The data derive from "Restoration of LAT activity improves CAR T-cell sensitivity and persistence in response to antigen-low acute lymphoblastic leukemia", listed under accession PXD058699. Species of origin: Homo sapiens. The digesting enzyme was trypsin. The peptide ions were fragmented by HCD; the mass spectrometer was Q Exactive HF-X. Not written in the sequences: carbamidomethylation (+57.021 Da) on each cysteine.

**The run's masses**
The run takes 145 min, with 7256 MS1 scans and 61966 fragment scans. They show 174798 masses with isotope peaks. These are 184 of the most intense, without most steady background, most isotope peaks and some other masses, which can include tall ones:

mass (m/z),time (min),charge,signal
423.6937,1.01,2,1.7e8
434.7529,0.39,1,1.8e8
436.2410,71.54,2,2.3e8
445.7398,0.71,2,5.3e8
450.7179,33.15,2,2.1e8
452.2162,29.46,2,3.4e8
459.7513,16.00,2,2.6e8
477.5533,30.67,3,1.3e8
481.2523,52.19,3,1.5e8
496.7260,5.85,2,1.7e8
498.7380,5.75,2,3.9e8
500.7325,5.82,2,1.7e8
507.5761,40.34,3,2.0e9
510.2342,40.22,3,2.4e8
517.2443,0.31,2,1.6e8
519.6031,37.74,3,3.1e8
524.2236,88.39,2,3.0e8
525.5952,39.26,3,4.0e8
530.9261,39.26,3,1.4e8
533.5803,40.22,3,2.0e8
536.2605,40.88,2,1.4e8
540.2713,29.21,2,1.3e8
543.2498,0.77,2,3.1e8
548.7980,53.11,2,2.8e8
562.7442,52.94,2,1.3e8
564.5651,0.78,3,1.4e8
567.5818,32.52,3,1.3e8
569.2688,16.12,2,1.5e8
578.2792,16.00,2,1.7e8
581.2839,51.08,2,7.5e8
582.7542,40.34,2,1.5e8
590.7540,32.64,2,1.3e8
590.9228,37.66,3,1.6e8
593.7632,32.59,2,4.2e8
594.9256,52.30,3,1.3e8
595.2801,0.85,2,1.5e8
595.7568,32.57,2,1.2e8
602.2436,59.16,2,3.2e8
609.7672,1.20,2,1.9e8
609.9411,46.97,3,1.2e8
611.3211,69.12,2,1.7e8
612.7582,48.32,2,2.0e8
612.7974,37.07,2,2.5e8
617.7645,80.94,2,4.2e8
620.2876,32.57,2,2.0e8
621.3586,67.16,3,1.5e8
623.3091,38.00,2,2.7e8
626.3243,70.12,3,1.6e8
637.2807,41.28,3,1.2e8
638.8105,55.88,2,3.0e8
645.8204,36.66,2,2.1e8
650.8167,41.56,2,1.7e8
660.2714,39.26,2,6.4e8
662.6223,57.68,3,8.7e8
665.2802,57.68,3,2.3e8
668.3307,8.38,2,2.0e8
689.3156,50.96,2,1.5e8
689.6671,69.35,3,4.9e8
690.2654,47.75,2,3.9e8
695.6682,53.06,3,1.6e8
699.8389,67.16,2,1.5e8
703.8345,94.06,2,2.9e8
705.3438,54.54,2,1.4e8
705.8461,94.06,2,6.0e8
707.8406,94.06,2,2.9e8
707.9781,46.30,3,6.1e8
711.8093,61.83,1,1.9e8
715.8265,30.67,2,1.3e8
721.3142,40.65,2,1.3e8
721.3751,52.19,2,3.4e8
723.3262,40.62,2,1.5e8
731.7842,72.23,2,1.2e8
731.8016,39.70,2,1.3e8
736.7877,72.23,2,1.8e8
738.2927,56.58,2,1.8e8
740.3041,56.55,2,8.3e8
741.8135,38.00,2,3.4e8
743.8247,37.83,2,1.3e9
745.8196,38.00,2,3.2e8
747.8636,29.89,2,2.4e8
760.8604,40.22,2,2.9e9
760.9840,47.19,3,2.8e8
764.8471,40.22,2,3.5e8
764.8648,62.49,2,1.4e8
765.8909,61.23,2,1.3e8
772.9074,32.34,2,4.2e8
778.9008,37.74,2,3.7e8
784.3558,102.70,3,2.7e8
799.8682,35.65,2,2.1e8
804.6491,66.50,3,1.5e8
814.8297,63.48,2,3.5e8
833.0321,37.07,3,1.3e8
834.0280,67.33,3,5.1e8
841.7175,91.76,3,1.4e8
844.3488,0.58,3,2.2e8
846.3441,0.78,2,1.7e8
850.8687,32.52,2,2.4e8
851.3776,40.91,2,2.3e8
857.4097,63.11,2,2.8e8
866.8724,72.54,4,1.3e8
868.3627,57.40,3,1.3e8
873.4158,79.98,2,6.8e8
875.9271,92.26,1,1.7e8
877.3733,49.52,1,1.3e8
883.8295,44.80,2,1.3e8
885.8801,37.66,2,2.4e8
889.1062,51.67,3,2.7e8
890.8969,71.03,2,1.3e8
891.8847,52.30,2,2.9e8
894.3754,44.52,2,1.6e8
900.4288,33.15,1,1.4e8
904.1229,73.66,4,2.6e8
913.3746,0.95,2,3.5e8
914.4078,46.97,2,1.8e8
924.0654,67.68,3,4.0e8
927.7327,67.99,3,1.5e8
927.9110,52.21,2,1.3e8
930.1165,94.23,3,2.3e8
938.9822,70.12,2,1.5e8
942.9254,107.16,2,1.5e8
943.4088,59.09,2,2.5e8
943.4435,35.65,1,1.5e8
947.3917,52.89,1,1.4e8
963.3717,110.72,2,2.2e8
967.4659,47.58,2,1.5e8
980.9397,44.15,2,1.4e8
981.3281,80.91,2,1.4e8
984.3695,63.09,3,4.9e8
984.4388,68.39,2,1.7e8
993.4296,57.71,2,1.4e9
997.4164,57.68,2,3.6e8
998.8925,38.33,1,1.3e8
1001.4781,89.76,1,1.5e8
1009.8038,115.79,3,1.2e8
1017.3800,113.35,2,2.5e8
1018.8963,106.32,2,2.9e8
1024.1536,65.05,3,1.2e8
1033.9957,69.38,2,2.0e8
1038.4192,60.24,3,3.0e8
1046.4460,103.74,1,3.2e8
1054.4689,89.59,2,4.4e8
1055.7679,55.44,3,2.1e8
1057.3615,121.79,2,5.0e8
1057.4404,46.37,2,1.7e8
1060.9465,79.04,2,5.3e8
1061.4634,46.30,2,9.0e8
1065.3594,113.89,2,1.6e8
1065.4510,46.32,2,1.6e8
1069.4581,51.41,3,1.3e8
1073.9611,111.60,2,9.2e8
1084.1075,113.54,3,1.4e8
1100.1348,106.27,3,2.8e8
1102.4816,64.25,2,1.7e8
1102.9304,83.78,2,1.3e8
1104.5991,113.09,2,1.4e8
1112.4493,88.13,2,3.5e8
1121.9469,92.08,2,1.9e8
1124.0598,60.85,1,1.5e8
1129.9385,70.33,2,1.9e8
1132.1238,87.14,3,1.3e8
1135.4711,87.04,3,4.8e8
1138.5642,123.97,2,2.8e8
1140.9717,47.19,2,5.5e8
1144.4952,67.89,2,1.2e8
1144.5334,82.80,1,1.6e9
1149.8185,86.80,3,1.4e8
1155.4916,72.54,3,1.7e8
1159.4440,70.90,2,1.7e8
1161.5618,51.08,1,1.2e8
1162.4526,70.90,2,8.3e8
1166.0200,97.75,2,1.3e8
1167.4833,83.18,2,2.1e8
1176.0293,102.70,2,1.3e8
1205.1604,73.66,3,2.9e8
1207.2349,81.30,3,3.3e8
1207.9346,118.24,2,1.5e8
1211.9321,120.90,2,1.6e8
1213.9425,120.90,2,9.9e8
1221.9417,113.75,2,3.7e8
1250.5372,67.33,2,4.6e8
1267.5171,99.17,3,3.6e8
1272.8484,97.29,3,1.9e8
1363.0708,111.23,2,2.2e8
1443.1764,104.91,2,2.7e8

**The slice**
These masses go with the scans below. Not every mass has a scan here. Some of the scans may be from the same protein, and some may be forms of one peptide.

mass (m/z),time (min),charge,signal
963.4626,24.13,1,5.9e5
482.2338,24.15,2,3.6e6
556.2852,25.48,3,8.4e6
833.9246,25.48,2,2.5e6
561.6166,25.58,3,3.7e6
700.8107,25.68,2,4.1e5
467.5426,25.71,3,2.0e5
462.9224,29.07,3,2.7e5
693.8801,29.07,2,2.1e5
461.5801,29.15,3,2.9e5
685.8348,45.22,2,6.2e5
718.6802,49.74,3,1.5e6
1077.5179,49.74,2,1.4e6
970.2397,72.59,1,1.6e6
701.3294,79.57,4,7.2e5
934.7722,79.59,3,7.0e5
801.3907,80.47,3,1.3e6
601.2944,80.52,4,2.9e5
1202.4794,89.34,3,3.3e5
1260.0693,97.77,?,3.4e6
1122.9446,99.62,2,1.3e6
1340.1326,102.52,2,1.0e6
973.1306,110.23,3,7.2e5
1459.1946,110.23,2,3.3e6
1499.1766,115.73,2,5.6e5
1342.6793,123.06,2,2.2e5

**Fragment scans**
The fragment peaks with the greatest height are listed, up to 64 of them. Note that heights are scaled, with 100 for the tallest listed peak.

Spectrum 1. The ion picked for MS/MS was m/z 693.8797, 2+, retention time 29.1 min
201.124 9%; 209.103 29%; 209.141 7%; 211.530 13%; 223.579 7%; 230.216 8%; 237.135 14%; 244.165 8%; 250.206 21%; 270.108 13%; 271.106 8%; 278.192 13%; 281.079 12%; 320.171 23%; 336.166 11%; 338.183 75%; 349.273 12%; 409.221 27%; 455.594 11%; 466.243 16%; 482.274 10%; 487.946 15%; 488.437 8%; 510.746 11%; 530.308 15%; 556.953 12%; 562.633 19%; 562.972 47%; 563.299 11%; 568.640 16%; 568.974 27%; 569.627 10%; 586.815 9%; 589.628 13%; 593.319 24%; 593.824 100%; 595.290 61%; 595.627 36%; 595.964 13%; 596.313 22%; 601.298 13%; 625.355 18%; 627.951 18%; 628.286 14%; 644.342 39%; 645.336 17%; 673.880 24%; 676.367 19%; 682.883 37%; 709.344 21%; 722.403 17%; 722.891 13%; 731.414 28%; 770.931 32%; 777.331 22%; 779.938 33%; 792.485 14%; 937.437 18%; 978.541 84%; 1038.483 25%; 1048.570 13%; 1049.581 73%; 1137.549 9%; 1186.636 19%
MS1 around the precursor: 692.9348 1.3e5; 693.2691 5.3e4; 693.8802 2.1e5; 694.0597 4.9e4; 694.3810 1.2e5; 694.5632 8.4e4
Ranked matches: {"TVHAGEVGSAEVVK[Label:2H(4)]": "almost certain"}
From: Adenosine deaminase (ADA, P00813)
Ions assigned: 201.124 b(2) | 209.103 int HA | 209.141 int VH-CO | 237.135 int VH | 250.206 y(2) | 320.171 b(3)-H2O | 338.183 b(3) | 349.273 y(3) | 409.221 b(4) | 466.243 b(5) | 510.746 b(11)-H2O^2 | 593.824 y(12)^2 | 595.290 b(6) | 792.485 y(8) | 978.541 y(10) | 1038.483 b(11) | 1049.581 y(11) | 1137.549 b(12) | 1186.636 y(12)

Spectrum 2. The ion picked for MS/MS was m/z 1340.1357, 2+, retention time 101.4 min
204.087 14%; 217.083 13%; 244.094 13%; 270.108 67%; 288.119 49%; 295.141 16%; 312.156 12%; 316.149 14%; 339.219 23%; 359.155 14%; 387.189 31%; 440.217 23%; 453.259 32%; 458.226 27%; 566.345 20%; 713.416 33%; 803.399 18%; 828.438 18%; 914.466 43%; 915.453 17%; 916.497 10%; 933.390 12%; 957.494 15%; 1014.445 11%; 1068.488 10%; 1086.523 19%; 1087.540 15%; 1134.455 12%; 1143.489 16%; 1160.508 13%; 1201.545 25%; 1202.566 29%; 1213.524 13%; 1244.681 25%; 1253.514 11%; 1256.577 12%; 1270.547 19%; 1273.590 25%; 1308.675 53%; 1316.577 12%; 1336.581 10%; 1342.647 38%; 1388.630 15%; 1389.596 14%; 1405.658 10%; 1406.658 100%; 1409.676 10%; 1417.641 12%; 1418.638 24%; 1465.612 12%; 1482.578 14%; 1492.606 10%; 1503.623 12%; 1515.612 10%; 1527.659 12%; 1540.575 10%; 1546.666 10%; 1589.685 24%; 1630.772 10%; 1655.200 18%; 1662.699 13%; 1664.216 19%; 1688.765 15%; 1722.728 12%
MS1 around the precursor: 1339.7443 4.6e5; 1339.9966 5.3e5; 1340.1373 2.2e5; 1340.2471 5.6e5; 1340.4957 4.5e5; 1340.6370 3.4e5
Ranked matches: {"NENPVDYTVQIPPSTTYAIT[Phospho]PM[Oxidation]K[Label:2H(4)]": "about even"}
From: Interleukin enhancer-binding factor 3 (ILF3, Q12906), if the peptide is right
Ions assigned: 244.094 b(2) | 312.156 int PVD | 915.453 y(16)-H2O^2 | 933.390 b(8) | 1014.445 b(9)-H2O | 1143.489 b(10)-NH3 | 1160.508 b(10) | 1256.577 b(11)-NH3 | 1273.590 b(11) | 1308.675 y(12)-H3PO4 | 1342.647 y(12)-CH4SO | 1388.630 y(12)-H2O | 1389.596 y(12)-NH3 | 1406.658 y(12) | 1630.772 y(14)-NH3

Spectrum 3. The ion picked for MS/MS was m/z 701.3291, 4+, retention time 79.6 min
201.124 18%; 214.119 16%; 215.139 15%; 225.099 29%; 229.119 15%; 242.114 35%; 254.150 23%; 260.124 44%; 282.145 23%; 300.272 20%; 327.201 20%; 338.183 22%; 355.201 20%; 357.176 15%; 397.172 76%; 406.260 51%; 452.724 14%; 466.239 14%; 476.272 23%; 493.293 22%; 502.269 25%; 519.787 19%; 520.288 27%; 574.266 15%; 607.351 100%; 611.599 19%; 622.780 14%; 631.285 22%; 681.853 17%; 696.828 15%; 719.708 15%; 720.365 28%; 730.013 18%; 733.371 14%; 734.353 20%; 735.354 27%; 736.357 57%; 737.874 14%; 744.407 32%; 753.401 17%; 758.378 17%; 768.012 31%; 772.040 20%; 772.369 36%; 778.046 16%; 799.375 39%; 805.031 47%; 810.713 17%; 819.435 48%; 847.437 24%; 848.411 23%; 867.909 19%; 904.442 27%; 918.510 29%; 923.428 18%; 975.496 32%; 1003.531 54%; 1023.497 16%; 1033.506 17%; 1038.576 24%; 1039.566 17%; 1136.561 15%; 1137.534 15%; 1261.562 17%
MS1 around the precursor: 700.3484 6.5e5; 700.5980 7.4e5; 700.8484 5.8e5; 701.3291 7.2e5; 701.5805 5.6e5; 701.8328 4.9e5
Ranked matches: {"TGTLQDLIQHGS[Phospho]PINNECHPSLER[Label:13C(6)]": "highly likely"}
From: Protein TASOR 2 (TASOR2, Q5VWN6)
Ions assigned: 242.114 b(3)-H2O | 260.124 b(3) | 355.201 b(4)-H2O | 357.176 int LQD | 452.724 y(7)^2 | 574.266 y(9)^2 | 607.351 y(5) | 611.599 y(15)^3 | 622.780 y(10)-NH3^2 | 631.285 y(10)^2 | 696.828 p-H2O^4 | 736.357 y(12)^2 | 744.407 y(6) | 768.012 y(19)^3 | 799.375 y(14)-H3PO4^2 | 810.713 y(20)^3 | 848.411 y(21)^3 | 867.909 y(15)-H3PO4^2 | 904.442 y(7) | 1261.562 y(10)

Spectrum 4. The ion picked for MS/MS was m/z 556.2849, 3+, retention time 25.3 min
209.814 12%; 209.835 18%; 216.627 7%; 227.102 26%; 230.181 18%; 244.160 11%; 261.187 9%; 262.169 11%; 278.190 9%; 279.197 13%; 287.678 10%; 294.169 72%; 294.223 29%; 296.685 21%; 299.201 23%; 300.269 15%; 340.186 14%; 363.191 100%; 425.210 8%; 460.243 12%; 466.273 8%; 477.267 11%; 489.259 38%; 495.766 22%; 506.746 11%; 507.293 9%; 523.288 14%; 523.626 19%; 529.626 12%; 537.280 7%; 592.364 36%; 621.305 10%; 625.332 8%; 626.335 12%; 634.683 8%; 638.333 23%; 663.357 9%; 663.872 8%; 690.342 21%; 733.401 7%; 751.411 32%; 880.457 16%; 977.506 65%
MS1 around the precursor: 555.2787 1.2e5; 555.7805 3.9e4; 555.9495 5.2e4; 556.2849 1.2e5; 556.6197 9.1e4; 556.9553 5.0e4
Ranked matches: {"R[Label:13C(6)]MS[Phospho]PK[Label:2H(4)]PELTEEQK[Label:2H(4)]": "almost certain"}
From: Centrin-2 (CETN2, P41208)
Ions assigned: 227.102 int PE | 230.181 int PK[Label:2H(4)] | 261.187 y(2)-H2O | 262.169 y(2)-NH3 | 279.197 y(2) | 294.169 b(2) | 296.685 b(5)-H3PO4^2 | 340.186 int PEL | 363.191 b(3)-H3PO4 | 460.243 b(4)-H3PO4 | 466.273 b(8)-H3PO4^2 | 489.259 y(8)^2 | 506.746 b(8)-NH3^2 | 523.626 p-H3PO4^3 | 537.280 y(4) | 592.364 b(5)-H3PO4 | 621.305 y(5)-NH3 | 638.333 y(5) | 690.342 b(5) | 733.401 y(6)-H2O | 751.411 y(6) | 880.457 y(7) | 977.506 y(8)

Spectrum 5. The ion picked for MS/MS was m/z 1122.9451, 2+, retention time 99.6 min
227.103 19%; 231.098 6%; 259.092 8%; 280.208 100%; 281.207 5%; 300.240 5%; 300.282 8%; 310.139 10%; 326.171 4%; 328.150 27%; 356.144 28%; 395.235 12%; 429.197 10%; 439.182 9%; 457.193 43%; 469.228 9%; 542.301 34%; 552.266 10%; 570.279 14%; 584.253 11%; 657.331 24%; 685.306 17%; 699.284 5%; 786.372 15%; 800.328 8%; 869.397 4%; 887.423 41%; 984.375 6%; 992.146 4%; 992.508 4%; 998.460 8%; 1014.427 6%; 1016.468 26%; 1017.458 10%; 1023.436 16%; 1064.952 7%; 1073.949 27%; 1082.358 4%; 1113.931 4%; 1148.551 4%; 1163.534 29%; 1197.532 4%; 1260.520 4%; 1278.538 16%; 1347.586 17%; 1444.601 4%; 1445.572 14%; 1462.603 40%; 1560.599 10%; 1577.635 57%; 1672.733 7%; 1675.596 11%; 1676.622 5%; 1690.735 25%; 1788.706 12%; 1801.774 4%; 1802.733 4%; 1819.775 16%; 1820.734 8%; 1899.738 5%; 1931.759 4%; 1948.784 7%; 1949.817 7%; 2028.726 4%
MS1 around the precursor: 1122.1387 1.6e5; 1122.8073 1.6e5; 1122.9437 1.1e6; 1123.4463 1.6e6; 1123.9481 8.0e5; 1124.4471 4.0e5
Ranked matches: {"TPEELDDS[Phospho]DFETEDFDVR[Label:13C(6)]": "almost certain"}
From: Catenin alpha-1 (CTNNA1, P35221)
Ions assigned: 227.103 int PE | 231.098 int ET | 259.092 int EE | 280.208 y(2) | 310.139 b(3)-H2O | 328.150 b(3) | 356.144 int PEE | 395.235 y(3) | 429.197 a(4) | 439.182 b(4)-H2O | 457.193 b(4) | 469.228 int PEEL | 542.301 y(4) | 552.266 b(5)-H2O | 570.279 b(5) | 584.253 int PEELD | 657.331 y(5) | 685.306 b(6) | 699.284 int PEELDD | 786.372 y(6) | 800.328 b(7) | 887.423 y(7) | 984.375 b(9)-H3PO4 | 998.460 y(8)-H2O | 1016.468 y(8) | 1023.436 y(17)-H3PO4^2 | 1073.949 p-H3PO4^2 | 1082.358 b(9) | 1113.931 p-H2O^2 | 1163.534 y(9) | 1347.586 y(11)-H3PO4 | 1445.572 y(11) | 1462.603 y(12)-H3PO4 | 1560.599 y(12) | 1577.635 y(13)-H3PO4 | 1675.596 y(13) | 1690.735 y(14)-H3PO4 | 1788.706 y(14) | 1819.775 y(15)-H3PO4 | 1899.738 y(15)-H2O

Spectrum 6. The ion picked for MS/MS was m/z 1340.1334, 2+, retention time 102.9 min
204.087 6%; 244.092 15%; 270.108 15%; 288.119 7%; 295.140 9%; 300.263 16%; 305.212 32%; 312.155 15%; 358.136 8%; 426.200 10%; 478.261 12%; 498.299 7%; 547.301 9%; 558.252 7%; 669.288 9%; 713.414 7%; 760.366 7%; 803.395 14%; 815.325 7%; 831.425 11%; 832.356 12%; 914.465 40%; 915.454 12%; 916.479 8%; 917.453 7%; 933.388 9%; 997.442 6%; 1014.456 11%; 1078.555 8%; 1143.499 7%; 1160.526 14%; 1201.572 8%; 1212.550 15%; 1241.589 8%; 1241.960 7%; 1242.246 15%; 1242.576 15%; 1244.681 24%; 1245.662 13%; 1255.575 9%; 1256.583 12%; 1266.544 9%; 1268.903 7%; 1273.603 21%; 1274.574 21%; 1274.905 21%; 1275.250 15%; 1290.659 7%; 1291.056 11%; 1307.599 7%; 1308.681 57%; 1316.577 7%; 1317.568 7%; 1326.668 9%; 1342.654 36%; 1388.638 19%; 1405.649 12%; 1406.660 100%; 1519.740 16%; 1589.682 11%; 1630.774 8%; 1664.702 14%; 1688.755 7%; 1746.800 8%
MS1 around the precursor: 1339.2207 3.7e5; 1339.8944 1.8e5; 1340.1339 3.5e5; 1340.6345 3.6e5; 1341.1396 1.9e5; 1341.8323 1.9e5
Ranked matches: {"NENPVDYTVQIPPSTTYAIT[Phospho]PM[Oxidation]K[Label:2H(4)]": "highly likely"}
From: Interleukin enhancer-binding factor 3 (ILF3, Q12906)
Ions assigned: 244.092 b(2) | 312.155 int PVD | 358.136 b(3) | 426.200 int NPVD | 478.261 y(4)-H3PO4 | 669.288 b(6) | 760.366 y(6) | 815.325 b(7)-NH3 | 832.356 b(7) | 915.454 y(16)-H2O^2 | 933.388 b(8) | 1014.456 b(9)-H2O | 1143.499 b(10)-NH3 | 1160.526 b(10) | 1212.550 y(10) | 1256.583 b(11)-NH3 | 1273.603 b(11) | 1308.681 y(12)-H3PO4 | 1342.654 y(12)-CH4SO | 1388.638 y(12)-H2O | 1406.660 y(12) | 1519.740 y(13) | 1630.774 y(14)-NH3

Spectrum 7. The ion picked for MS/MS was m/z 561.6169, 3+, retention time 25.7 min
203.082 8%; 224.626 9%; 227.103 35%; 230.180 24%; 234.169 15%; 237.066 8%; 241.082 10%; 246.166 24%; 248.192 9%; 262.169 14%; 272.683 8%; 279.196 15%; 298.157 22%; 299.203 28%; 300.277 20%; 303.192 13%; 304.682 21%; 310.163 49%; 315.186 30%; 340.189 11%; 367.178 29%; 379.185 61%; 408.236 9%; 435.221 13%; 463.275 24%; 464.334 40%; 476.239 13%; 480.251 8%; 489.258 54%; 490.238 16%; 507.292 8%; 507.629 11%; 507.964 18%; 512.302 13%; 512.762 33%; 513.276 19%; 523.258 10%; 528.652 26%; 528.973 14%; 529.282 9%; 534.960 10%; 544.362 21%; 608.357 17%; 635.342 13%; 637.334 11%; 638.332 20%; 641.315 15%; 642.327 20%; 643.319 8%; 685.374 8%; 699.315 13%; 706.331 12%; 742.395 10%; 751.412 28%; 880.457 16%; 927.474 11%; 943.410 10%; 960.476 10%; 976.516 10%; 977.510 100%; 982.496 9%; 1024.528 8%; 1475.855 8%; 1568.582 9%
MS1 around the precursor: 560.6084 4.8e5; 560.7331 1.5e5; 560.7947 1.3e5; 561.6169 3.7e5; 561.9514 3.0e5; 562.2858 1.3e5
Against scan 4, this peptide measures about 16.00 Da heavier. Recurring here: that scan's y(2), y(5), y(6), y(7), y(8) and y(8)^2. Moved by the same mass: scan 4's b(2) to 310.163, b(5) to 706.331.
Ranked matches: {"R[Label:13C(6)]M[Oxidation]S[Phospho]PK[Label:2H(4)]PELTEEQK[Label:2H(4)]": "almost certain"}
From: Centrin-2 (CETN2, P41208)
Ions assigned: 246.166 b(2)-CH4SO | 262.169 y(2)-NH3 | 279.196 y(2) | 304.682 b(5)-H3PO4^2 | 310.163 b(2) | 379.185 b(3)-H3PO4 | 408.236 y(3) | 476.239 b(4)-H3PO4 | 480.251 y(8)-H2O^2 | 489.258 y(8)^2 | 523.258 b(8)^2 | 608.357 b(5)-H3PO4 | 638.332 y(5) | 699.315 int PELTEE | 706.331 b(5) | 751.412 y(6) | 880.457 y(7) | 960.476 y(8)-NH3 | 977.510 y(8)

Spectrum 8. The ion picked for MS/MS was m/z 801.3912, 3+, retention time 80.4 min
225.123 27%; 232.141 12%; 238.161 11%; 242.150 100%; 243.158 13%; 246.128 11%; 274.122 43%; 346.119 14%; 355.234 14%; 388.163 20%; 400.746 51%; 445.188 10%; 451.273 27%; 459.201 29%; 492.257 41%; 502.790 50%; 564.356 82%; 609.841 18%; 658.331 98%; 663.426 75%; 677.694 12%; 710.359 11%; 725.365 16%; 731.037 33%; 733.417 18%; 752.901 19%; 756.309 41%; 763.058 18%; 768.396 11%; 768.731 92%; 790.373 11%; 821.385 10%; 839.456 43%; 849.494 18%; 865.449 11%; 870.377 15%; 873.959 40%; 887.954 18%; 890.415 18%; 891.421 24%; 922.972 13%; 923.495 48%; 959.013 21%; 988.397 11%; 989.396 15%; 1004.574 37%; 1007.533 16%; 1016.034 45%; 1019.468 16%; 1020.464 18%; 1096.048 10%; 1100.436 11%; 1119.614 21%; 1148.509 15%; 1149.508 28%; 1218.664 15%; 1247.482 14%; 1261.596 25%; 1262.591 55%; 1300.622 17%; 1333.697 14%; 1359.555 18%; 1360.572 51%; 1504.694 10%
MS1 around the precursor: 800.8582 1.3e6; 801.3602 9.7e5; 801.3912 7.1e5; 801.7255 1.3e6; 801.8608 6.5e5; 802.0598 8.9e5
Ranked matches: {"ICNAVS[Phospho]PDK[Label:2H(4)]DVDGFHVINVGR[Label:13C(6)]": "almost certain"}
From: Bifunctional methylenetetrahydrofolate dehydrogenase/cyclohydrolase, mitochondrial (MTHFD2, P13995)
Ions assigned: 238.161 y(2) | 246.128 a(2) | 274.122 b(2) | 346.119 int CNA | 388.163 b(3) | 400.746 y(7)^2 | 445.188 int CNAV | 451.273 y(4) | 459.201 b(4) | 502.790 y(9)^2 | 564.356 y(5) | 609.841 y(11)^2 | 663.426 y(6) | 733.417 y(13)^2 | 768.731 p-H3PO4^3 | 821.385 b(15)-H3PO4^2 | 839.456 y(15)^2 | 870.377 b(15)^2 | 873.959 y(16)-H3PO4^2 | 923.495 y(17)-H3PO4^2 | 959.013 y(18)-H3PO4^2 | 1004.574 y(9) | 1016.034 y(19)-H3PO4^2 | 1096.048 y(20)-H3PO4^2 | 1119.614 y(10) | 1218.664 y(11) | 1300.622 b(12)-H3PO4 | 1333.697 y(12) | 1504.694 b(14)-H3PO4

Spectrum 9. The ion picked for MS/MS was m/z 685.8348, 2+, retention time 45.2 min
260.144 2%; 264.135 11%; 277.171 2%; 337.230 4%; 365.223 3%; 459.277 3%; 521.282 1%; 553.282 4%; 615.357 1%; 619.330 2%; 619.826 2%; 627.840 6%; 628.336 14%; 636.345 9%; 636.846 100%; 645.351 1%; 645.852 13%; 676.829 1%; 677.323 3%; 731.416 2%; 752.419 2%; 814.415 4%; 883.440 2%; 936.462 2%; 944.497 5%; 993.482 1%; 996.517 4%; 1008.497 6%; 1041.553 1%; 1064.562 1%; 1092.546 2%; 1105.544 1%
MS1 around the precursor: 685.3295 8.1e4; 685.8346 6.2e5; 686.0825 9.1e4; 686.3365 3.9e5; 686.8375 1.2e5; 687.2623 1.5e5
Ranked matches: {"NR[Label:13C(6)]LS[Phospho]FNSEGVR[Label:13C(6)]": "highly likely"}
From: Zinc finger homeobox protein 3 (ZFHX3, Q15911)
Ions assigned: 260.144 b(2)-NH3 | 277.171 b(2) | 337.230 y(3) | 459.277 b(4)-H3PO4 | 636.846 p-H3PO4^2 | 676.829 p-H2O^2 | 677.323 p-NH3^2 | 814.415 y(7) | 883.440 y(8)-H3PO4 | 936.462 b(8)-H3PO4 | 993.482 b(9)-H3PO4 | 996.517 y(9)-H3PO4 | 1092.546 b(10)-H3PO4

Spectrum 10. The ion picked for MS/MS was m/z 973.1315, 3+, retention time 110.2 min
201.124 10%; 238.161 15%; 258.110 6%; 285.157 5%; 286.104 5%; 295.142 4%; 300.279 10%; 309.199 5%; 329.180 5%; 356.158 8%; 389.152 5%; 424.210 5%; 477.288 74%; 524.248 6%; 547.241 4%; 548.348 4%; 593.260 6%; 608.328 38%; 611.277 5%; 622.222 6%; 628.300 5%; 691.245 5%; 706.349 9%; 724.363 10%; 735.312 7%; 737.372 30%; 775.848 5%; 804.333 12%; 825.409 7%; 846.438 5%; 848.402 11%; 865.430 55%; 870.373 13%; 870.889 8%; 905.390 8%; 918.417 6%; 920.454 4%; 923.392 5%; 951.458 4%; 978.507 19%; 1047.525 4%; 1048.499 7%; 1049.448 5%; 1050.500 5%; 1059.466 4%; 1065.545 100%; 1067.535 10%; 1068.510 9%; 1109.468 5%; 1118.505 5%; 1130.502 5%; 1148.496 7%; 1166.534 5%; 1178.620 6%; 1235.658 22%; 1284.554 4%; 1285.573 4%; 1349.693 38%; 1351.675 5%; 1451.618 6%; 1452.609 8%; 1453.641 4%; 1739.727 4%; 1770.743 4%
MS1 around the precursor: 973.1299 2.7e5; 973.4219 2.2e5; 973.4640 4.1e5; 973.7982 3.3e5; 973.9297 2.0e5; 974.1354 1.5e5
Ranked matches: {"ATNS[Phospho]PASITGSVSDTVNGISIQEMPAAGR[Label:13C(6)]": "highly likely", "AT[Phospho]NSPASITGSVSDTVNGISIQEMPAAGR[Label:13C(6)]": "less likely"}
From: Chromatin-remodeling ATPase INO80 (INO80, Q9ULG1)
Ions assigned for the first candidate: 201.124 int SI | 238.161 y(2) | 258.110 int QE | 285.157 int NGI | 309.199 y(3) | 329.180 int SIQ | 356.158 b(4)-H3PO4 | 424.210 y(8)-H2O^2 | 477.288 y(5) | 524.248 b(6)-H3PO4 | 608.328 y(6) | 611.277 b(7)-H3PO4 | 622.222 b(6) | 691.245 b(7)-H2O | 724.363 b(8)-H3PO4 | 737.372 y(7) | 804.333 b(8)-H2O | 825.409 b(9)-H3PO4 | 848.402 y(8)-NH3 | 865.430 y(8) | 905.390 b(9)-H2O | 923.392 b(9) | 978.507 y(9) | 1047.525 y(10)-H2O | 1049.448 b(11)-H2O | 1065.545 y(10) | 1148.496 b(12)-H2O | 1178.620 y(11) | 1235.658 y(12) | 1349.693 y(13) | 1451.618 b(15)-H2O | 1452.609 b(15)-NH3 | 1739.727 b(18)

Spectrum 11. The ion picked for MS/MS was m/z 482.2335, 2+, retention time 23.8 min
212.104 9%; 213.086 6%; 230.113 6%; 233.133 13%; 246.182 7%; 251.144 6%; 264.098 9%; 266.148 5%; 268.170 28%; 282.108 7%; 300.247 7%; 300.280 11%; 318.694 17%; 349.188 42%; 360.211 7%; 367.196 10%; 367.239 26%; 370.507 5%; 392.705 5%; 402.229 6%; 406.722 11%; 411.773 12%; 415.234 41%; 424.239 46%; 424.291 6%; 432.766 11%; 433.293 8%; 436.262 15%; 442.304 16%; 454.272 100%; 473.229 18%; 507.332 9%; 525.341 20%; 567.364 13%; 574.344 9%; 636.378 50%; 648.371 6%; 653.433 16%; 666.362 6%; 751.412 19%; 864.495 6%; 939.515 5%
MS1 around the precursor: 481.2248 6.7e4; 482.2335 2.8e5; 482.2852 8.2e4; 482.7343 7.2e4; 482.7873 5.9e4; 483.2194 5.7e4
Ranked matches: {"QTS[Phospho]LSVSR[Label:13C(6)]": "almost certain"}
From: Protein TASOR 2 (TASOR2, Q5VWN6)
Ions assigned: 212.104 b(2)-H2O | 213.086 b(2)-NH3 | 230.113 b(2) | 251.144 y(2)-NH3 | 268.170 y(2) | 318.694 y(6)-H3PO4^2 | 367.239 y(3) | 436.262 y(4)-H2O | 454.272 y(4) | 473.229 p-H2O^2 | 567.364 y(5) | 636.378 y(6)-H3PO4

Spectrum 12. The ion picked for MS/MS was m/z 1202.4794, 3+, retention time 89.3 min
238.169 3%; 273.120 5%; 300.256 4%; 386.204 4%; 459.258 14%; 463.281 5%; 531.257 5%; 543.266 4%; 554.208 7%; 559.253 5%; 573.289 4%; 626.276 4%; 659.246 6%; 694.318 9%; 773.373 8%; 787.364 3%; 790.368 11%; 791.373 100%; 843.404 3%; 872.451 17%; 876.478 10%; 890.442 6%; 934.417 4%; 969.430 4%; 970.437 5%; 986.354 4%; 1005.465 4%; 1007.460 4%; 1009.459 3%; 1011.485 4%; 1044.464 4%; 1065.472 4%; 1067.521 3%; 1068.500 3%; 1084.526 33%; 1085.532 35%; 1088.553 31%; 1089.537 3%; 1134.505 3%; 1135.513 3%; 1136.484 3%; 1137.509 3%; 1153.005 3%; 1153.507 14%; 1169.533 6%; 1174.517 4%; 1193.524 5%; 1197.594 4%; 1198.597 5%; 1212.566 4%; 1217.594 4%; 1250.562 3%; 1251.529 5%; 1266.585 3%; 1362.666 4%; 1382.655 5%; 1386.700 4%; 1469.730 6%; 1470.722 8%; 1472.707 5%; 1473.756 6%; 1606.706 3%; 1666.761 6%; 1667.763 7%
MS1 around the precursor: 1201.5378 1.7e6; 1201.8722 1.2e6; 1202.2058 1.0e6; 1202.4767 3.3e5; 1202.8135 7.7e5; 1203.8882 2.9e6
Ranked matches: {"AVSDWIDEQEK[Label:2H(4)]GSS[Phospho]EQAES[Phospho]DNMDVPPEDDSK[Label:2H(4)]": "about even", "AVSDWIDEQEK[Label:2H(4)]GS[Phospho]SEQAES[Phospho]DNMDVPPEDDSK[Label:2H(4)]": "less likely", "AVSDWIDEQEK[Label:2H(4)]GS[Phospho]S[Phospho]EQAESDNMDVPPEDDSK[Label:2H(4)]": "less likely"}
From: Interleukin enhancer-binding factor 3 (ILF3, Q12906)
Ions assigned for the first candidate: 238.169 y(2) | 531.257 a(5) | 554.208 int PPEDD | 559.253 b(5) | 694.318 y(6) | 773.373 y(7)-H2O | 787.364 b(7) | 791.373 y(7) | 890.442 y(8) | 1005.465 y(9) | 1044.464 b(9) | 1250.562 y(11) | 1362.666 b(12)

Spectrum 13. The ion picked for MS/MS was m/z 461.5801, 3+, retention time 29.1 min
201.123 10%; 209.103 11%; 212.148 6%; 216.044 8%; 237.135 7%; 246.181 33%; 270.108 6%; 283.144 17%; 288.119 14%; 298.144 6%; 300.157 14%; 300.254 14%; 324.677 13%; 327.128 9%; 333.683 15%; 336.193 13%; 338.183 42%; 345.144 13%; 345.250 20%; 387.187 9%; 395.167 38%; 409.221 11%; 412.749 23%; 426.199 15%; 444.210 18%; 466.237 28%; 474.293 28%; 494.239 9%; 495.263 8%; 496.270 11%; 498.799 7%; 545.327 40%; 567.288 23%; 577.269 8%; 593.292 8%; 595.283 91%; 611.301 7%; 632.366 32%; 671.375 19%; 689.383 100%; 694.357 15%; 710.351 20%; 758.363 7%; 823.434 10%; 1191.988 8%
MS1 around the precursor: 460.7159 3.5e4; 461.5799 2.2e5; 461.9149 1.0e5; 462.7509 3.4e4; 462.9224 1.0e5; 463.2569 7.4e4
Against scan 1, this peptide measures about 4.03 Da lighter. The peaks in common include that scan's b(2), b(3), b(4), b(5) and b(6). Moved by the same mass: scan 1's y(2) to 246.181, y(3) to 345.250.
Ranked matches: {"TVHAGEVGSAEVVK": "almost certain"}
From: Adenosine deaminase (ADA, P00813)
Ions assigned: 201.123 b(2) | 209.103 int HA | 237.135 int VH | 246.181 y(2) | 270.108 int SAE-H2O | 288.119 int SAE | 298.144 b(6)^2 | 300.157 int AEV | 336.193 y(7)-H2O^2 | 338.183 b(3) | 345.250 y(3) | 387.187 int SAEV | 395.167 int HAGE | 409.221 b(4) | 466.237 b(5) | 474.293 y(4) | 545.327 y(5) | 567.288 a(6) | 577.269 b(6)-H2O | 595.283 b(6) | 632.366 y(6) | 671.375 y(7)-H2O | 689.383 y(7) | 694.357 b(7)

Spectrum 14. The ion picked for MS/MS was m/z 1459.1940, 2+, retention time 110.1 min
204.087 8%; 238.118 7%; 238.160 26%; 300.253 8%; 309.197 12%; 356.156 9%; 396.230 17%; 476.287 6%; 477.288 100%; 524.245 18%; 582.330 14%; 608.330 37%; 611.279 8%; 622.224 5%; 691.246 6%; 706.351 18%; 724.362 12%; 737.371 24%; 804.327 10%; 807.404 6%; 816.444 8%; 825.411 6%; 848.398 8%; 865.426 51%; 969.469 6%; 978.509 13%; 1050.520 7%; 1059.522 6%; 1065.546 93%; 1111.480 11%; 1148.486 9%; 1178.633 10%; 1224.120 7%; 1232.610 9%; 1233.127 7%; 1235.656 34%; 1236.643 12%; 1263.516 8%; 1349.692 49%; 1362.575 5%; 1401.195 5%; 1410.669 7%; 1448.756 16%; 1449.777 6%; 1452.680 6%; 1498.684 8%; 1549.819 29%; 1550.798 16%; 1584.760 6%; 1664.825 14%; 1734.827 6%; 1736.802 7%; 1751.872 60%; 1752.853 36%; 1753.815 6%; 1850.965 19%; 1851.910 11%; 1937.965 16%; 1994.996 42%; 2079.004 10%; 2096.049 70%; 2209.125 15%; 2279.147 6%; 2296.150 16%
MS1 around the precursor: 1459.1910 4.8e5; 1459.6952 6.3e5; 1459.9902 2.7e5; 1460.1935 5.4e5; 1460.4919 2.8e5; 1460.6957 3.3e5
Same neutral mass as scan 10, at another charge and at about the same time. Recurring here: that scan's y(6), y(7), y(8), y(9), y(10), y(11), y(12) and y(13).
Ranked matches: {"ATNS[Phospho]PASITGSVSDTVNGISIQEMPAAGR[Label:13C(6)]": "highly likely", "AT[Phospho]NSPASITGSVSDTVNGISIQEMPAAGR[Label:13C(6)]": "less likely"}
From: Chromatin-remodeling ATPase INO80 (INO80, Q9ULG1)
Ions assigned for the first candidate: 238.160 y(2) | 309.197 y(3) | 356.156 b(4)-H3PO4 | 477.288 y(5) | 524.245 b(6)-H3PO4 | 608.330 y(6) | 611.279 b(7)-H3PO4 | 622.224 b(6) | 691.246 b(7)-H2O | 724.362 b(8)-H3PO4 | 737.371 y(7) | 804.327 b(8)-H2O | 825.411 b(9)-H3PO4 | 848.398 y(8)-NH3 | 865.426 y(8) | 978.509 y(9) | 1065.546 y(10) | 1148.486 b(12)-H2O | 1178.633 y(11) | 1224.120 y(25)-NH3^2 | 1232.610 y(25)^2 | 1235.656 y(12) | 1349.692 y(13) | 1448.756 y(14) | 1549.819 y(15) | 1584.760 b(17)-H3PO4 | 1664.825 y(16) | 1734.827 y(17)-NH3 | 1751.872 y(17) | 1850.965 y(18) | 1937.965 y(19) | 1994.996 y(20) | 2079.004 y(21)-NH3 | 2096.049 y(21) | 2209.125 y(22) | 2279.147 y(23)-NH3 | 2296.150 y(23)

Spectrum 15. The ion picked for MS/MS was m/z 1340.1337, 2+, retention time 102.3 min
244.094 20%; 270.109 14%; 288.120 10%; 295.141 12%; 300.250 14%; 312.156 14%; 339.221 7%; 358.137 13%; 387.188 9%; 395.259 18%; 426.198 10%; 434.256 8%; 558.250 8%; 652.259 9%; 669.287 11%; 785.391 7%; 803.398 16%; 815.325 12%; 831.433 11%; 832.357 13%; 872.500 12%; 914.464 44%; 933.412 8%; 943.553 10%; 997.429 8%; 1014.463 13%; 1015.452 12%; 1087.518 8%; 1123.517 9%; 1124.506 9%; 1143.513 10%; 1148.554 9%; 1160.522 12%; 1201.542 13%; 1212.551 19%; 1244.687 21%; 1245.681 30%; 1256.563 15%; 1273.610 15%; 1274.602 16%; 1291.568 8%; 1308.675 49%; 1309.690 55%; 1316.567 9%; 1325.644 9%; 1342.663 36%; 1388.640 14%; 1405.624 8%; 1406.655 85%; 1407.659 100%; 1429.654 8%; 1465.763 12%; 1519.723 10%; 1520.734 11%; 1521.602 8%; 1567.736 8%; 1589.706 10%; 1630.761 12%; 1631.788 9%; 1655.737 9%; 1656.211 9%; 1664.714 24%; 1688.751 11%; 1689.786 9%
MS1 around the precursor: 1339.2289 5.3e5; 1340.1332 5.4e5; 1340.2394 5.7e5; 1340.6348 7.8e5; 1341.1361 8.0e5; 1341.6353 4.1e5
The same precursor as scan 6. Recurring here: scan 6's b(3), b(6), b(7), b(10), b(11), y(10), y(12) and y(13).
Ranked matches: {"NENPVDYTVQIPPSTTYAIT[Phospho]PM[Oxidation]K[Label:2H(4)]": "highly likely"}
From: Interleukin enhancer-binding factor 3 (ILF3, Q12906)
Ions assigned: 244.094 b(2) | 312.156 int PVD | 358.137 b(3) | 387.188 int PSTT | 426.198 int NPVD | 652.259 b(6)-NH3 | 669.287 b(6) | 815.325 b(7)-NH3 | 832.357 b(7) | 933.412 b(8) | 1014.463 b(9)-H2O | 1015.452 b(9)-NH3 | 1143.513 b(10)-NH3 | 1148.554 y(10)-CH4SO | 1160.522 b(10) | 1212.551 y(10) | 1256.563 b(11)-NH3 | 1273.610 b(11) | 1274.602 y(22)-NH3^2 | 1308.675 y(12)-H3PO4 | 1309.690 y(12)-H3PO4 iso1 | 1342.663 y(12)-CH4SO | 1388.640 y(12)-H2O | 1406.655 y(12) | 1407.659 y(12) iso1 | 1519.723 y(13) | 1520.734 y(13) iso1 | 1630.761 y(14)-NH3

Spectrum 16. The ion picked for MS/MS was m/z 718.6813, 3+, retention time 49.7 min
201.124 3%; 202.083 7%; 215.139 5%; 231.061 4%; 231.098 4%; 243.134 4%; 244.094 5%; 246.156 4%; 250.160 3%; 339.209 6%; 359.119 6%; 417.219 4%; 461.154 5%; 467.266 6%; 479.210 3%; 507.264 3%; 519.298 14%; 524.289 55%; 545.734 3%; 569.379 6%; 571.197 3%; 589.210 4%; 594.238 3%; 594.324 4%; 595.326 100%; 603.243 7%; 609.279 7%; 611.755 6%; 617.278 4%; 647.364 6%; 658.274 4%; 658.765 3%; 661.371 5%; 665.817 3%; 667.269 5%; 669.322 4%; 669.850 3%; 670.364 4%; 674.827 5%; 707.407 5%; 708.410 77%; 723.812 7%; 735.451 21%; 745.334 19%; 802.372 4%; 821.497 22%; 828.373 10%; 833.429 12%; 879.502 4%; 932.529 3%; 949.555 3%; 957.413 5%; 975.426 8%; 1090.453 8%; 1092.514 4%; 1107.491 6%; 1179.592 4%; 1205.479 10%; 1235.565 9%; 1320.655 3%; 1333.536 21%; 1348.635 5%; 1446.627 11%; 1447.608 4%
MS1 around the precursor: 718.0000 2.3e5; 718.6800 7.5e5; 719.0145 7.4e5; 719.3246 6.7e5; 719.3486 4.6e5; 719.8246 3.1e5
Ranked matches: {"SR[Label:13C(6)]TS[Phospho]VQTEDDQLIAGQSAR[Label:13C(6)]": "about even", "SR[Label:13C(6)]T[Phospho]SVQTEDDQLIAGQSAR[Label:13C(6)]": "about even"}
From: Catenin alpha-1 (CTNNA1, P35221) (or a close relative)
Ions assigned for the first candidate: 231.061 int DD | 231.098 int TE | 244.094 int DQ | 250.160 b(2) | 339.209 y(3) | 359.119 int DDQ | 461.154 int TEDD | 467.266 y(4) | 479.210 b(8)-H2O^2 | 507.264 y(5)-NH3 | 519.298 b(5)-H3PO4 | 524.289 y(5) | 545.734 b(9)^2 | 594.238 b(10)-H2O^2 | 595.326 y(6) | 603.243 b(10)^2 | 617.278 b(5) | 647.364 b(6)-H3PO4 | 658.274 b(11)-H2O^2 | 658.765 b(11)-NH3^2 | 667.269 b(11)^2 | 674.827 b(12)-H3PO4^2 | 708.410 y(7) | 723.812 b(12)^2 | 745.334 b(6) | 821.497 y(8) | 828.373 b(7)-H2O | 932.529 y(9)-NH3 | 949.555 y(9) | 957.413 b(8)-H2O | 975.426 b(8) | 1090.453 b(9) | 1107.491 b(10)-H3PO4 | 1205.479 b(10) | 1235.565 b(11)-H3PO4 | 1333.536 b(11) | 1348.635 b(12)-H3PO4 | 1446.627 b(12)

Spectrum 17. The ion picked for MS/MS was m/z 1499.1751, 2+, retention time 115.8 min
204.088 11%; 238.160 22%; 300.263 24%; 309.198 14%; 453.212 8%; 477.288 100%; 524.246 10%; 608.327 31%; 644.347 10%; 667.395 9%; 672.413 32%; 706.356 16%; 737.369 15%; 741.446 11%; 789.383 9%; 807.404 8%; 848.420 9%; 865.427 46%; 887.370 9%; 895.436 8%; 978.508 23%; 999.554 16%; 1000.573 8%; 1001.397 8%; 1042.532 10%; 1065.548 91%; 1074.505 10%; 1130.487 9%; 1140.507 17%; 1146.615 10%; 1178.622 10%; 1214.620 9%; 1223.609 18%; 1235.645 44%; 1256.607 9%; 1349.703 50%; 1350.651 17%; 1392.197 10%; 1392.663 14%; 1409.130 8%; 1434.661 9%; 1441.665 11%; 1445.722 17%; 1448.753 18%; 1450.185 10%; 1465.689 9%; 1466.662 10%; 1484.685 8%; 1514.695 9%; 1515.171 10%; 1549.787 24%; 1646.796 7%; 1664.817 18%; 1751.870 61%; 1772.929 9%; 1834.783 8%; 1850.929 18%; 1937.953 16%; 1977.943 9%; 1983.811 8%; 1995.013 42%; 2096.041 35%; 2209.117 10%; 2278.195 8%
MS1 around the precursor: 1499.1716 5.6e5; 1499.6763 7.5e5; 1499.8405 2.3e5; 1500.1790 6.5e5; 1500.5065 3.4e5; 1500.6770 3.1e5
Against scan 14, this peptide measures about 79.96 Da heavier. Shared peaks include scan 14's y(15), y(16), y(17), y(18), y(19), y(20), y(21) and y(22).
Ranked matches: {"ATNS[Phospho]PAS[Phospho]ITGSVSDTVNGISIQEMPAAGR[Label:13C(6)]": "highly likely", "AT[Phospho]NSPAS[Phospho]ITGSVSDTVNGISIQEMPAAGR[Label:13C(6)]": "less likely"}
From: Chromatin-remodeling ATPase INO80 (INO80, Q9ULG1)
Ions assigned for the first candidate: 238.160 y(2) | 309.198 y(3) | 453.212 b(5)-H3PO4 | 477.288 y(5) | 524.246 b(6)-H3PO4 | 608.327 y(6) | 737.369 y(7) | 865.427 y(8) | 978.508 y(9) | 1065.548 y(10) | 1178.622 y(11) | 1223.609 y(25)-H3PO4^2 | 1235.645 y(12) | 1349.703 y(13) | 1448.753 y(14) | 1450.185 p-H3PO4^2 | 1549.787 y(15) | 1646.796 y(16)-H2O | 1664.817 y(16) | 1751.870 y(17) | 1850.929 y(18) | 1937.953 y(19) | 1977.943 y(20)-NH3 | 1995.013 y(20) | 2096.041 y(21) | 2209.117 y(22)

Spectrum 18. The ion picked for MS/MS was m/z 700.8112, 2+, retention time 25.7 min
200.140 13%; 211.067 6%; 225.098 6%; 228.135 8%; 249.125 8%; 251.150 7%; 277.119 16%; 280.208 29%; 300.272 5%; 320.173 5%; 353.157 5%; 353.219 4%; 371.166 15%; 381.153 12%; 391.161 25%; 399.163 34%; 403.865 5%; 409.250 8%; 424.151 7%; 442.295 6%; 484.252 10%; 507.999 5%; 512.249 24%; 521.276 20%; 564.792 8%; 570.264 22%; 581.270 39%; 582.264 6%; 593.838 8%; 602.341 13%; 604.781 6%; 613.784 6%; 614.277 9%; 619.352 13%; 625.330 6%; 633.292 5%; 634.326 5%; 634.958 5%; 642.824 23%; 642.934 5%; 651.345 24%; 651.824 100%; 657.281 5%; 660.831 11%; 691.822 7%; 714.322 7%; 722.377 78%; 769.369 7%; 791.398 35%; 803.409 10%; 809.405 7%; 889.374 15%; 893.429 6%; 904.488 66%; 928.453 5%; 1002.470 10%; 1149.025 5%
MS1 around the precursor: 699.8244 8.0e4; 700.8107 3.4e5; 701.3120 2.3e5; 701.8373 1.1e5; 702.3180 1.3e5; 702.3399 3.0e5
Ranked matches: {"SSSHLS[Phospho]PSEEVR[Label:13C(6)]": "almost certain"}
From: Protein TASOR 2 (TASOR2, Q5VWN6)
Ions assigned: 225.098 int SH | 251.150 int HL | 280.208 y(2) | 371.166 a(4) | 381.153 b(4)-H2O | 399.163 b(4) | 409.250 y(3) | 484.252 a(5) | 512.249 b(5) | 521.276 y(4)-NH3 | 564.792 y(10)-H3PO4^2 | 570.264 y(9)^2 | 581.270 b(6)-H3PO4 | 604.781 y(10)-H2O^2 | 613.784 y(10)^2 | 625.330 y(5) | 651.824 p-H3PO4^2 | 722.377 y(6) | 791.398 y(7)-H3PO4 | 889.374 y(7) | 904.488 y(8)-H3PO4 | 1002.470 y(8)

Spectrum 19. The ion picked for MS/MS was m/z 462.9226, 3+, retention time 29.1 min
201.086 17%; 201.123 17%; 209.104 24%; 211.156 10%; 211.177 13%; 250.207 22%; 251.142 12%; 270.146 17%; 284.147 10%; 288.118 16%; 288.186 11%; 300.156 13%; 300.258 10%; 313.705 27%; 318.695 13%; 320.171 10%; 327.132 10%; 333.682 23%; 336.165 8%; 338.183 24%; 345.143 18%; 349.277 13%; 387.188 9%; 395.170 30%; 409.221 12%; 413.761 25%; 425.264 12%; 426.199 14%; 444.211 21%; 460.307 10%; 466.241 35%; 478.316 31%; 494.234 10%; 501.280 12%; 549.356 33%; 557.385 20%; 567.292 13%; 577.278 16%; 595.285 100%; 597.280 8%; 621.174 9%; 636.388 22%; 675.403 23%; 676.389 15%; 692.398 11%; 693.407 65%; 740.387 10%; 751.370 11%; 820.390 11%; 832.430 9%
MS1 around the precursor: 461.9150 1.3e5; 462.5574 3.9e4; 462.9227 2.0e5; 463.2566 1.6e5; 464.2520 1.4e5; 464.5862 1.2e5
Same neutral mass as scan 1, at another charge and at about the same time. Shared peaks include scan 1's b(2), b(3), b(4), b(5), b(6), y(2) and y(3).
Ranked matches: {"TVHAGEVGSAEVVK[Label:2H(4)]": "almost certain"}
From: Adenosine deaminase (ADA, P00813)
Ions assigned: 201.086 int AE | 201.123 b(2) | 209.104 int HA | 250.207 y(2) | 288.118 int SAE | 300.156 int AEV | 318.695 y(6)^2 | 320.171 b(3)-H2O | 338.183 b(3) | 345.143 int GSAE | 349.277 y(3) | 387.188 int SAEV | 395.170 int HAGE | 409.221 b(4) | 460.307 y(4)-H2O | 466.241 b(5) | 478.316 y(4) | 549.356 y(5) | 567.292 a(6) | 577.278 b(6)-H2O | 595.285 b(6) | 636.388 y(6) | 675.403 y(7)-H2O | 676.389 y(7)-NH3 | 693.407 y(7) | 751.370 b(8) | 820.390 b(9)-H2O

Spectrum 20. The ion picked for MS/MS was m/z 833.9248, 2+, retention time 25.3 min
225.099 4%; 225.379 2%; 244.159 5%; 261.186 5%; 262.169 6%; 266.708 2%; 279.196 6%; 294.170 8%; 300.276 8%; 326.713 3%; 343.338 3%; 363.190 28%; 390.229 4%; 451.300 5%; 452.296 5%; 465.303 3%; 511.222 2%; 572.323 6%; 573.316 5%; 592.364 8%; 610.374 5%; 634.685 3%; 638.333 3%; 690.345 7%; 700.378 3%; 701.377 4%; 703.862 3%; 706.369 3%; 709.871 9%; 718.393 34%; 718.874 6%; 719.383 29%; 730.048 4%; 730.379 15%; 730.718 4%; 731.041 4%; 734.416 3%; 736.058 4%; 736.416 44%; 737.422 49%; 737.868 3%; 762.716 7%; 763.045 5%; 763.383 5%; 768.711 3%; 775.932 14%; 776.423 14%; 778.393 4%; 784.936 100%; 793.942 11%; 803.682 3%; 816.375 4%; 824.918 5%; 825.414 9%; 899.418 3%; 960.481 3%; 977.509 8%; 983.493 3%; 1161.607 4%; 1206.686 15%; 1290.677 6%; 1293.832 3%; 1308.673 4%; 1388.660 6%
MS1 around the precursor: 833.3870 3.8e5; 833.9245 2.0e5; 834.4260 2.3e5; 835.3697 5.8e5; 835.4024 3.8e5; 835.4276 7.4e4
Same neutral mass as scan 4, in a different charge state and at about the same time. Recurring here: scan 4's b(2), b(5), y(2), y(5) and y(8).
Ranked matches: {"R[Label:13C(6)]MS[Phospho]PK[Label:2H(4)]PELTEEQK[Label:2H(4)]": "almost certain"}
From: Centrin-2 (CETN2, P41208)
Ions assigned: 261.186 y(2)-H2O | 262.169 y(2)-NH3 | 279.196 y(2) | 294.170 b(2) | 363.190 b(3)-H3PO4 | 390.229 y(3)-H2O | 592.364 b(5)-H3PO4 | 638.333 y(5) | 690.345 b(5) | 709.871 b(12)-H3PO4^2 | 784.936 p-H3PO4^2 | 824.918 p-H2O^2 | 825.414 p-NH3^2 | 899.418 b(7)-NH3 | 960.481 y(8)-NH3 | 977.509 y(8) | 1206.686 y(10) | 1290.677 b(11)-H3PO4 | 1388.660 b(11)

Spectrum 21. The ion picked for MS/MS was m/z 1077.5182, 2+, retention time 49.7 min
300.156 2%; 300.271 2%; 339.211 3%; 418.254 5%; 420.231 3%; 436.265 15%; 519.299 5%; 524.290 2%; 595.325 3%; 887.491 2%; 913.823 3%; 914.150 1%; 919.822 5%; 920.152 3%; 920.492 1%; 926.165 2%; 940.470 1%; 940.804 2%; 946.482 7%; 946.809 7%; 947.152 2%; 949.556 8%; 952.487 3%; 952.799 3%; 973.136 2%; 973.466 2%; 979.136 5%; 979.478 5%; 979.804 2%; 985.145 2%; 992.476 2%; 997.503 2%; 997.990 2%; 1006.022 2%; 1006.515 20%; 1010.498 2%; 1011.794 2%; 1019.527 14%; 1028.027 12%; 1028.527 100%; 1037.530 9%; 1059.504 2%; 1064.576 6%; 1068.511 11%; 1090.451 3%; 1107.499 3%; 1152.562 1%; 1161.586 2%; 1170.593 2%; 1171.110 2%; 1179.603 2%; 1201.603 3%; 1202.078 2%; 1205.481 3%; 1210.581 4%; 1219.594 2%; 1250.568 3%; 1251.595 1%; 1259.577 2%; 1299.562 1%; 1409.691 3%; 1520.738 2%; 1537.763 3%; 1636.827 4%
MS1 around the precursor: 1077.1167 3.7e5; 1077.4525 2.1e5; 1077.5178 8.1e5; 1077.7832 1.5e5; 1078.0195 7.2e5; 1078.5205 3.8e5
Ranked matches: {"S[Phospho]R[Label:13C(6)]TSVQTEDDQLIAGQSAR[Label:13C(6)]": "about even", "SR[Label:13C(6)]TS[Phospho]VQTEDDQLIAGQSAR[Label:13C(6)]": "less likely", "SR[Label:13C(6)]T[Phospho]SVQTEDDQLIAGQSAR[Label:13C(6)]": "less likely"}
From: Catenin alpha-1 (CTNNA1, P35221) (or a close relative)
Ions assigned for the first candidate: 339.211 y(3) | 420.231 b(4)-H3PO4 | 519.299 b(5)-H3PO4 | 524.290 y(5) | 595.325 y(6) | 949.556 y(9) | 992.476 b(9)-H3PO4 | 1028.527 p-H3PO4^2 | 1064.576 y(10) | 1068.511 p-H2O^2 | 1090.451 b(9) | 1107.499 b(10)-H3PO4 | 1161.586 y(11)-H2O | 1179.603 y(11) | 1205.481 b(10) | 1409.691 y(13) | 1520.738 y(14)-NH3 | 1537.763 y(14) | 1636.827 y(15)

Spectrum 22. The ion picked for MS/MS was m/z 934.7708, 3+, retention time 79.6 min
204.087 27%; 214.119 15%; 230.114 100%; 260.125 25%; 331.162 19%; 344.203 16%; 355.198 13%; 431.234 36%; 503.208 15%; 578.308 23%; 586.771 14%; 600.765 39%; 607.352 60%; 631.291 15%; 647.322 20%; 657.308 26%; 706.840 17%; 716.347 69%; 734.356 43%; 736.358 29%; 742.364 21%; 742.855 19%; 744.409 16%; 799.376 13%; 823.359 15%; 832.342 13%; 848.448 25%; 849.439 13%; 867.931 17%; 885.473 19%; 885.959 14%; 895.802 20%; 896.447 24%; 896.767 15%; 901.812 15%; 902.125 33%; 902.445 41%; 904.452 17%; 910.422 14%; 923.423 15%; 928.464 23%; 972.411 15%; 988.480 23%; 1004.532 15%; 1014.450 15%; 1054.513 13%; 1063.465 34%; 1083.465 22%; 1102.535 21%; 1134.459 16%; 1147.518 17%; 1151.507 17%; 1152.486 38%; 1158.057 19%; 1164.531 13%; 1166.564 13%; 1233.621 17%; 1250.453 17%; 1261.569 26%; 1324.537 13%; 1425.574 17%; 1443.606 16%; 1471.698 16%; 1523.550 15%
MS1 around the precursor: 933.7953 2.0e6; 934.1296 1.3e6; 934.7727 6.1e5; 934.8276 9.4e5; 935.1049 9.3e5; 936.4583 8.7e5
Same neutral mass as scan 3, in a different charge state and at about the same time. Shared peaks include that scan's b(3), y(5), y(6), y(7), y(10), y(10)^2 and y(12)^2.
Ranked matches: {"TGTLQDLIQHGS[Phospho]PINNECHPSLER[Label:13C(6)]": "highly likely"}
From: Protein TASOR 2 (TASOR2, Q5VWN6)
Ions assigned: 260.125 b(3) | 355.198 b(4)-H2O | 607.352 y(5) | 631.291 y(10)^2 | 657.308 b(12)-H2O^2 | 736.358 y(12)^2 | 744.409 y(6) | 799.376 y(14)-H3PO4^2 | 902.125 p-H3PO4^3 | 904.452 y(7) | 972.411 y(16)-NH3^2 | 988.480 y(17)-H3PO4^2 | 1102.535 y(19)-H3PO4^2 | 1147.518 y(9) | 1151.507 y(19)^2 | 1166.564 y(20)-H3PO4^2 | 1233.621 b(12)-H3PO4 | 1261.569 y(10) | 1471.698 y(12)

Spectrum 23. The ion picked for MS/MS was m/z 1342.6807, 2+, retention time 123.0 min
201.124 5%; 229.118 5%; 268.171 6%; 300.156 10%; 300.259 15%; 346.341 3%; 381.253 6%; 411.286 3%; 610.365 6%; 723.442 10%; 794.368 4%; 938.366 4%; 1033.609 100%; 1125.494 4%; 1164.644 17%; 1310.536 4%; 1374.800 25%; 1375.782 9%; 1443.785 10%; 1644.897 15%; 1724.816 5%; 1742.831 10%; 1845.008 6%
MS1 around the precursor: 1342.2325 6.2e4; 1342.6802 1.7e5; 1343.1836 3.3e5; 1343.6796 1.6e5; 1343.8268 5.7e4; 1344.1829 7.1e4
Ranked matches: {"DLALSNQSISNS[Phospho]PLMPNVLQTLSR[Label:13C(6)]": "highly likely", "DLALSNQSIS[Phospho]NSPLMPNVLQTLSR[Label:13C(6)]": "less likely"}
From: Zinc finger homeobox protein 3 (ZFHX3, Q15911)
Ions assigned for the first candidate: 201.124 a(2) | 229.118 b(2) | 268.171 y(2) | 300.156 b(3) | 381.253 y(3) | 610.365 y(5) | 723.442 y(6) | 1033.609 y(9) | 1164.644 y(10) | 1374.800 y(12) | 1443.785 y(13)-H3PO4 | 1644.897 y(15)-H3PO4 | 1724.816 y(15)-H2O | 1742.831 y(15) | 1845.008 y(17)-H3PO4

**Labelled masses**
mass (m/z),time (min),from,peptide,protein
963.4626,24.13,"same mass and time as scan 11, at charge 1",QTS[Phospho]LSVSR[Label:13C(6)],TASOR2
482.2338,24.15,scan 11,QTS[Phospho]LSVSR[Label:13C(6)],TASOR2
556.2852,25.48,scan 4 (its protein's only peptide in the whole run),R[Label:13C(6)]MS[Phospho]PK[Label:2H(4)]PELTEEQK[Label:2H(4)],CETN2 (rests on one peptide)
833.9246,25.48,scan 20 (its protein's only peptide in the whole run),R[Label:13C(6)]MS[Phospho]PK[Label:2H(4)]PELTEEQK[Label:2H(4)],CETN2 (rests on one peptide)
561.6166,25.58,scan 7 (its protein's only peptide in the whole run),R[Label:13C(6)]M[Oxidation]S[Phospho]PK[Label:2H(4)]PELTEEQK[Label:2H(4)],CETN2 (rests on one peptide)
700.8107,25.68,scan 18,SSSHLS[Phospho]PSEEVR[Label:13C(6)],TASOR2
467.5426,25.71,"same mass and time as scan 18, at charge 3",SSSHLS[Phospho]PSEEVR[Label:13C(6)],TASOR2
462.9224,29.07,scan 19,TVHAGEVGSAEVVK[Label:2H(4)],ADA
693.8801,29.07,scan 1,TVHAGEVGSAEVVK[Label:2H(4)],ADA
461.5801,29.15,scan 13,TVHAGEVGSAEVVK,ADA
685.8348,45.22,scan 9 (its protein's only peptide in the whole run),NR[Label:13C(6)]LS[Phospho]FNSEGVR[Label:13C(6)],ZFHX3 (rests on one peptide)
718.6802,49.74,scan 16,SR[Label:13C(6)]TS[Phospho]VQTEDDQLIAGQSAR[Label:13C(6)] (site uncertain),CTNNA1 (or a close relative)
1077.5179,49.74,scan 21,S[Phospho]R[Label:13C(6)]TSVQTEDDQLIAGQSAR[Label:13C(6)] (site uncertain),CTNNA1 (or a close relative)
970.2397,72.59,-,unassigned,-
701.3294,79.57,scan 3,TGTLQDLIQHGS[Phospho]PINNECHPSLER[Label:13C(6)],TASOR2
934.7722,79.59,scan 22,TGTLQDLIQHGS[Phospho]PINNECHPSLER[Label:13C(6)],TASOR2
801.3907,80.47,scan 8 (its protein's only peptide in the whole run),ICNAVS[Phospho]PDK[Label:2H(4)]DVDGFHVINVGR[Label:13C(6)],MTHFD2 (rests on one peptide)
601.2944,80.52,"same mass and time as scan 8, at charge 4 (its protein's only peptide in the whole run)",ICNAVS[Phospho]PDK[Label:2H(4)]DVDGFHVINVGR[Label:13C(6)],MTHFD2 (rests on one peptide)
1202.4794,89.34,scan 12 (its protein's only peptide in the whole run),AVSDWIDEQEK[Label:2H(4)]GSS[Phospho]EQAES[Phospho]DNMDVPPEDDSK[Label:2H(4)] (site uncertain),ILF3 (rests on one peptide)
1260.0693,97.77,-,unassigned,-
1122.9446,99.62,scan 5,TPEELDDS[Phospho]DFETEDFDVR[Label:13C(6)],CTNNA1
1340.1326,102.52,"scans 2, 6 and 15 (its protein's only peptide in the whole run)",NENPVDYTVQIPPSTTYAIT[Phospho]PM[Oxidation]K[Label:2H(4)],ILF3 (rests on one peptide)
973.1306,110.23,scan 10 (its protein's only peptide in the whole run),ATNS[Phospho]PASITGSVSDTVNGISIQEMPAAGR[Label:13C(6)] (site uncertain),INO80 (rests on one peptide)
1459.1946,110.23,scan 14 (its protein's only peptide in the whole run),ATNS[Phospho]PASITGSVSDTVNGISIQEMPAAGR[Label:13C(6)] (site uncertain),INO80 (rests on one peptide)
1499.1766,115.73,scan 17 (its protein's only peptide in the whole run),ATNS[Phospho]PAS[Phospho]ITGSVSDTVNGISIQEMPAAGR[Label:13C(6)] (site uncertain),INO80 (rests on one peptide)
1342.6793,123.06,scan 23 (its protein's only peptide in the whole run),DLALSNQSISNS[Phospho]PLMPNVLQTLSR[Label:13C(6)] (site uncertain),ZFHX3 (rests on one peptide)

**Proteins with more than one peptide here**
- Scans 3, 11, 18 and 22: 3 peptides of Protein TASOR 2 (TASOR2, Q5VWN6). These scans cover residues 1014-1037, 1167-1178 and 1262-1269 of its 2430 residues.
- Scans 5, 16 and 21: 2 peptides of Catenin alpha-1 (CTNNA1, P35221). These scans cover residues 634-670 of its 906 residues. 1 of the peptides could also come from a close relative.
- Scans 6, 12 and 15: 2 peptides of Interleukin enhancer-binding factor 3 (ILF3, Q12906). These scans cover residues 44-74 and 349-371 of its 894 residues. Scan 2 may belong here too.
- Scans 9 and 23: 2 peptides of Zinc finger homeobox protein 3 (ZFHX3, Q15911). These scans cover residues 522-545 and 568-578 of its 3703 residues.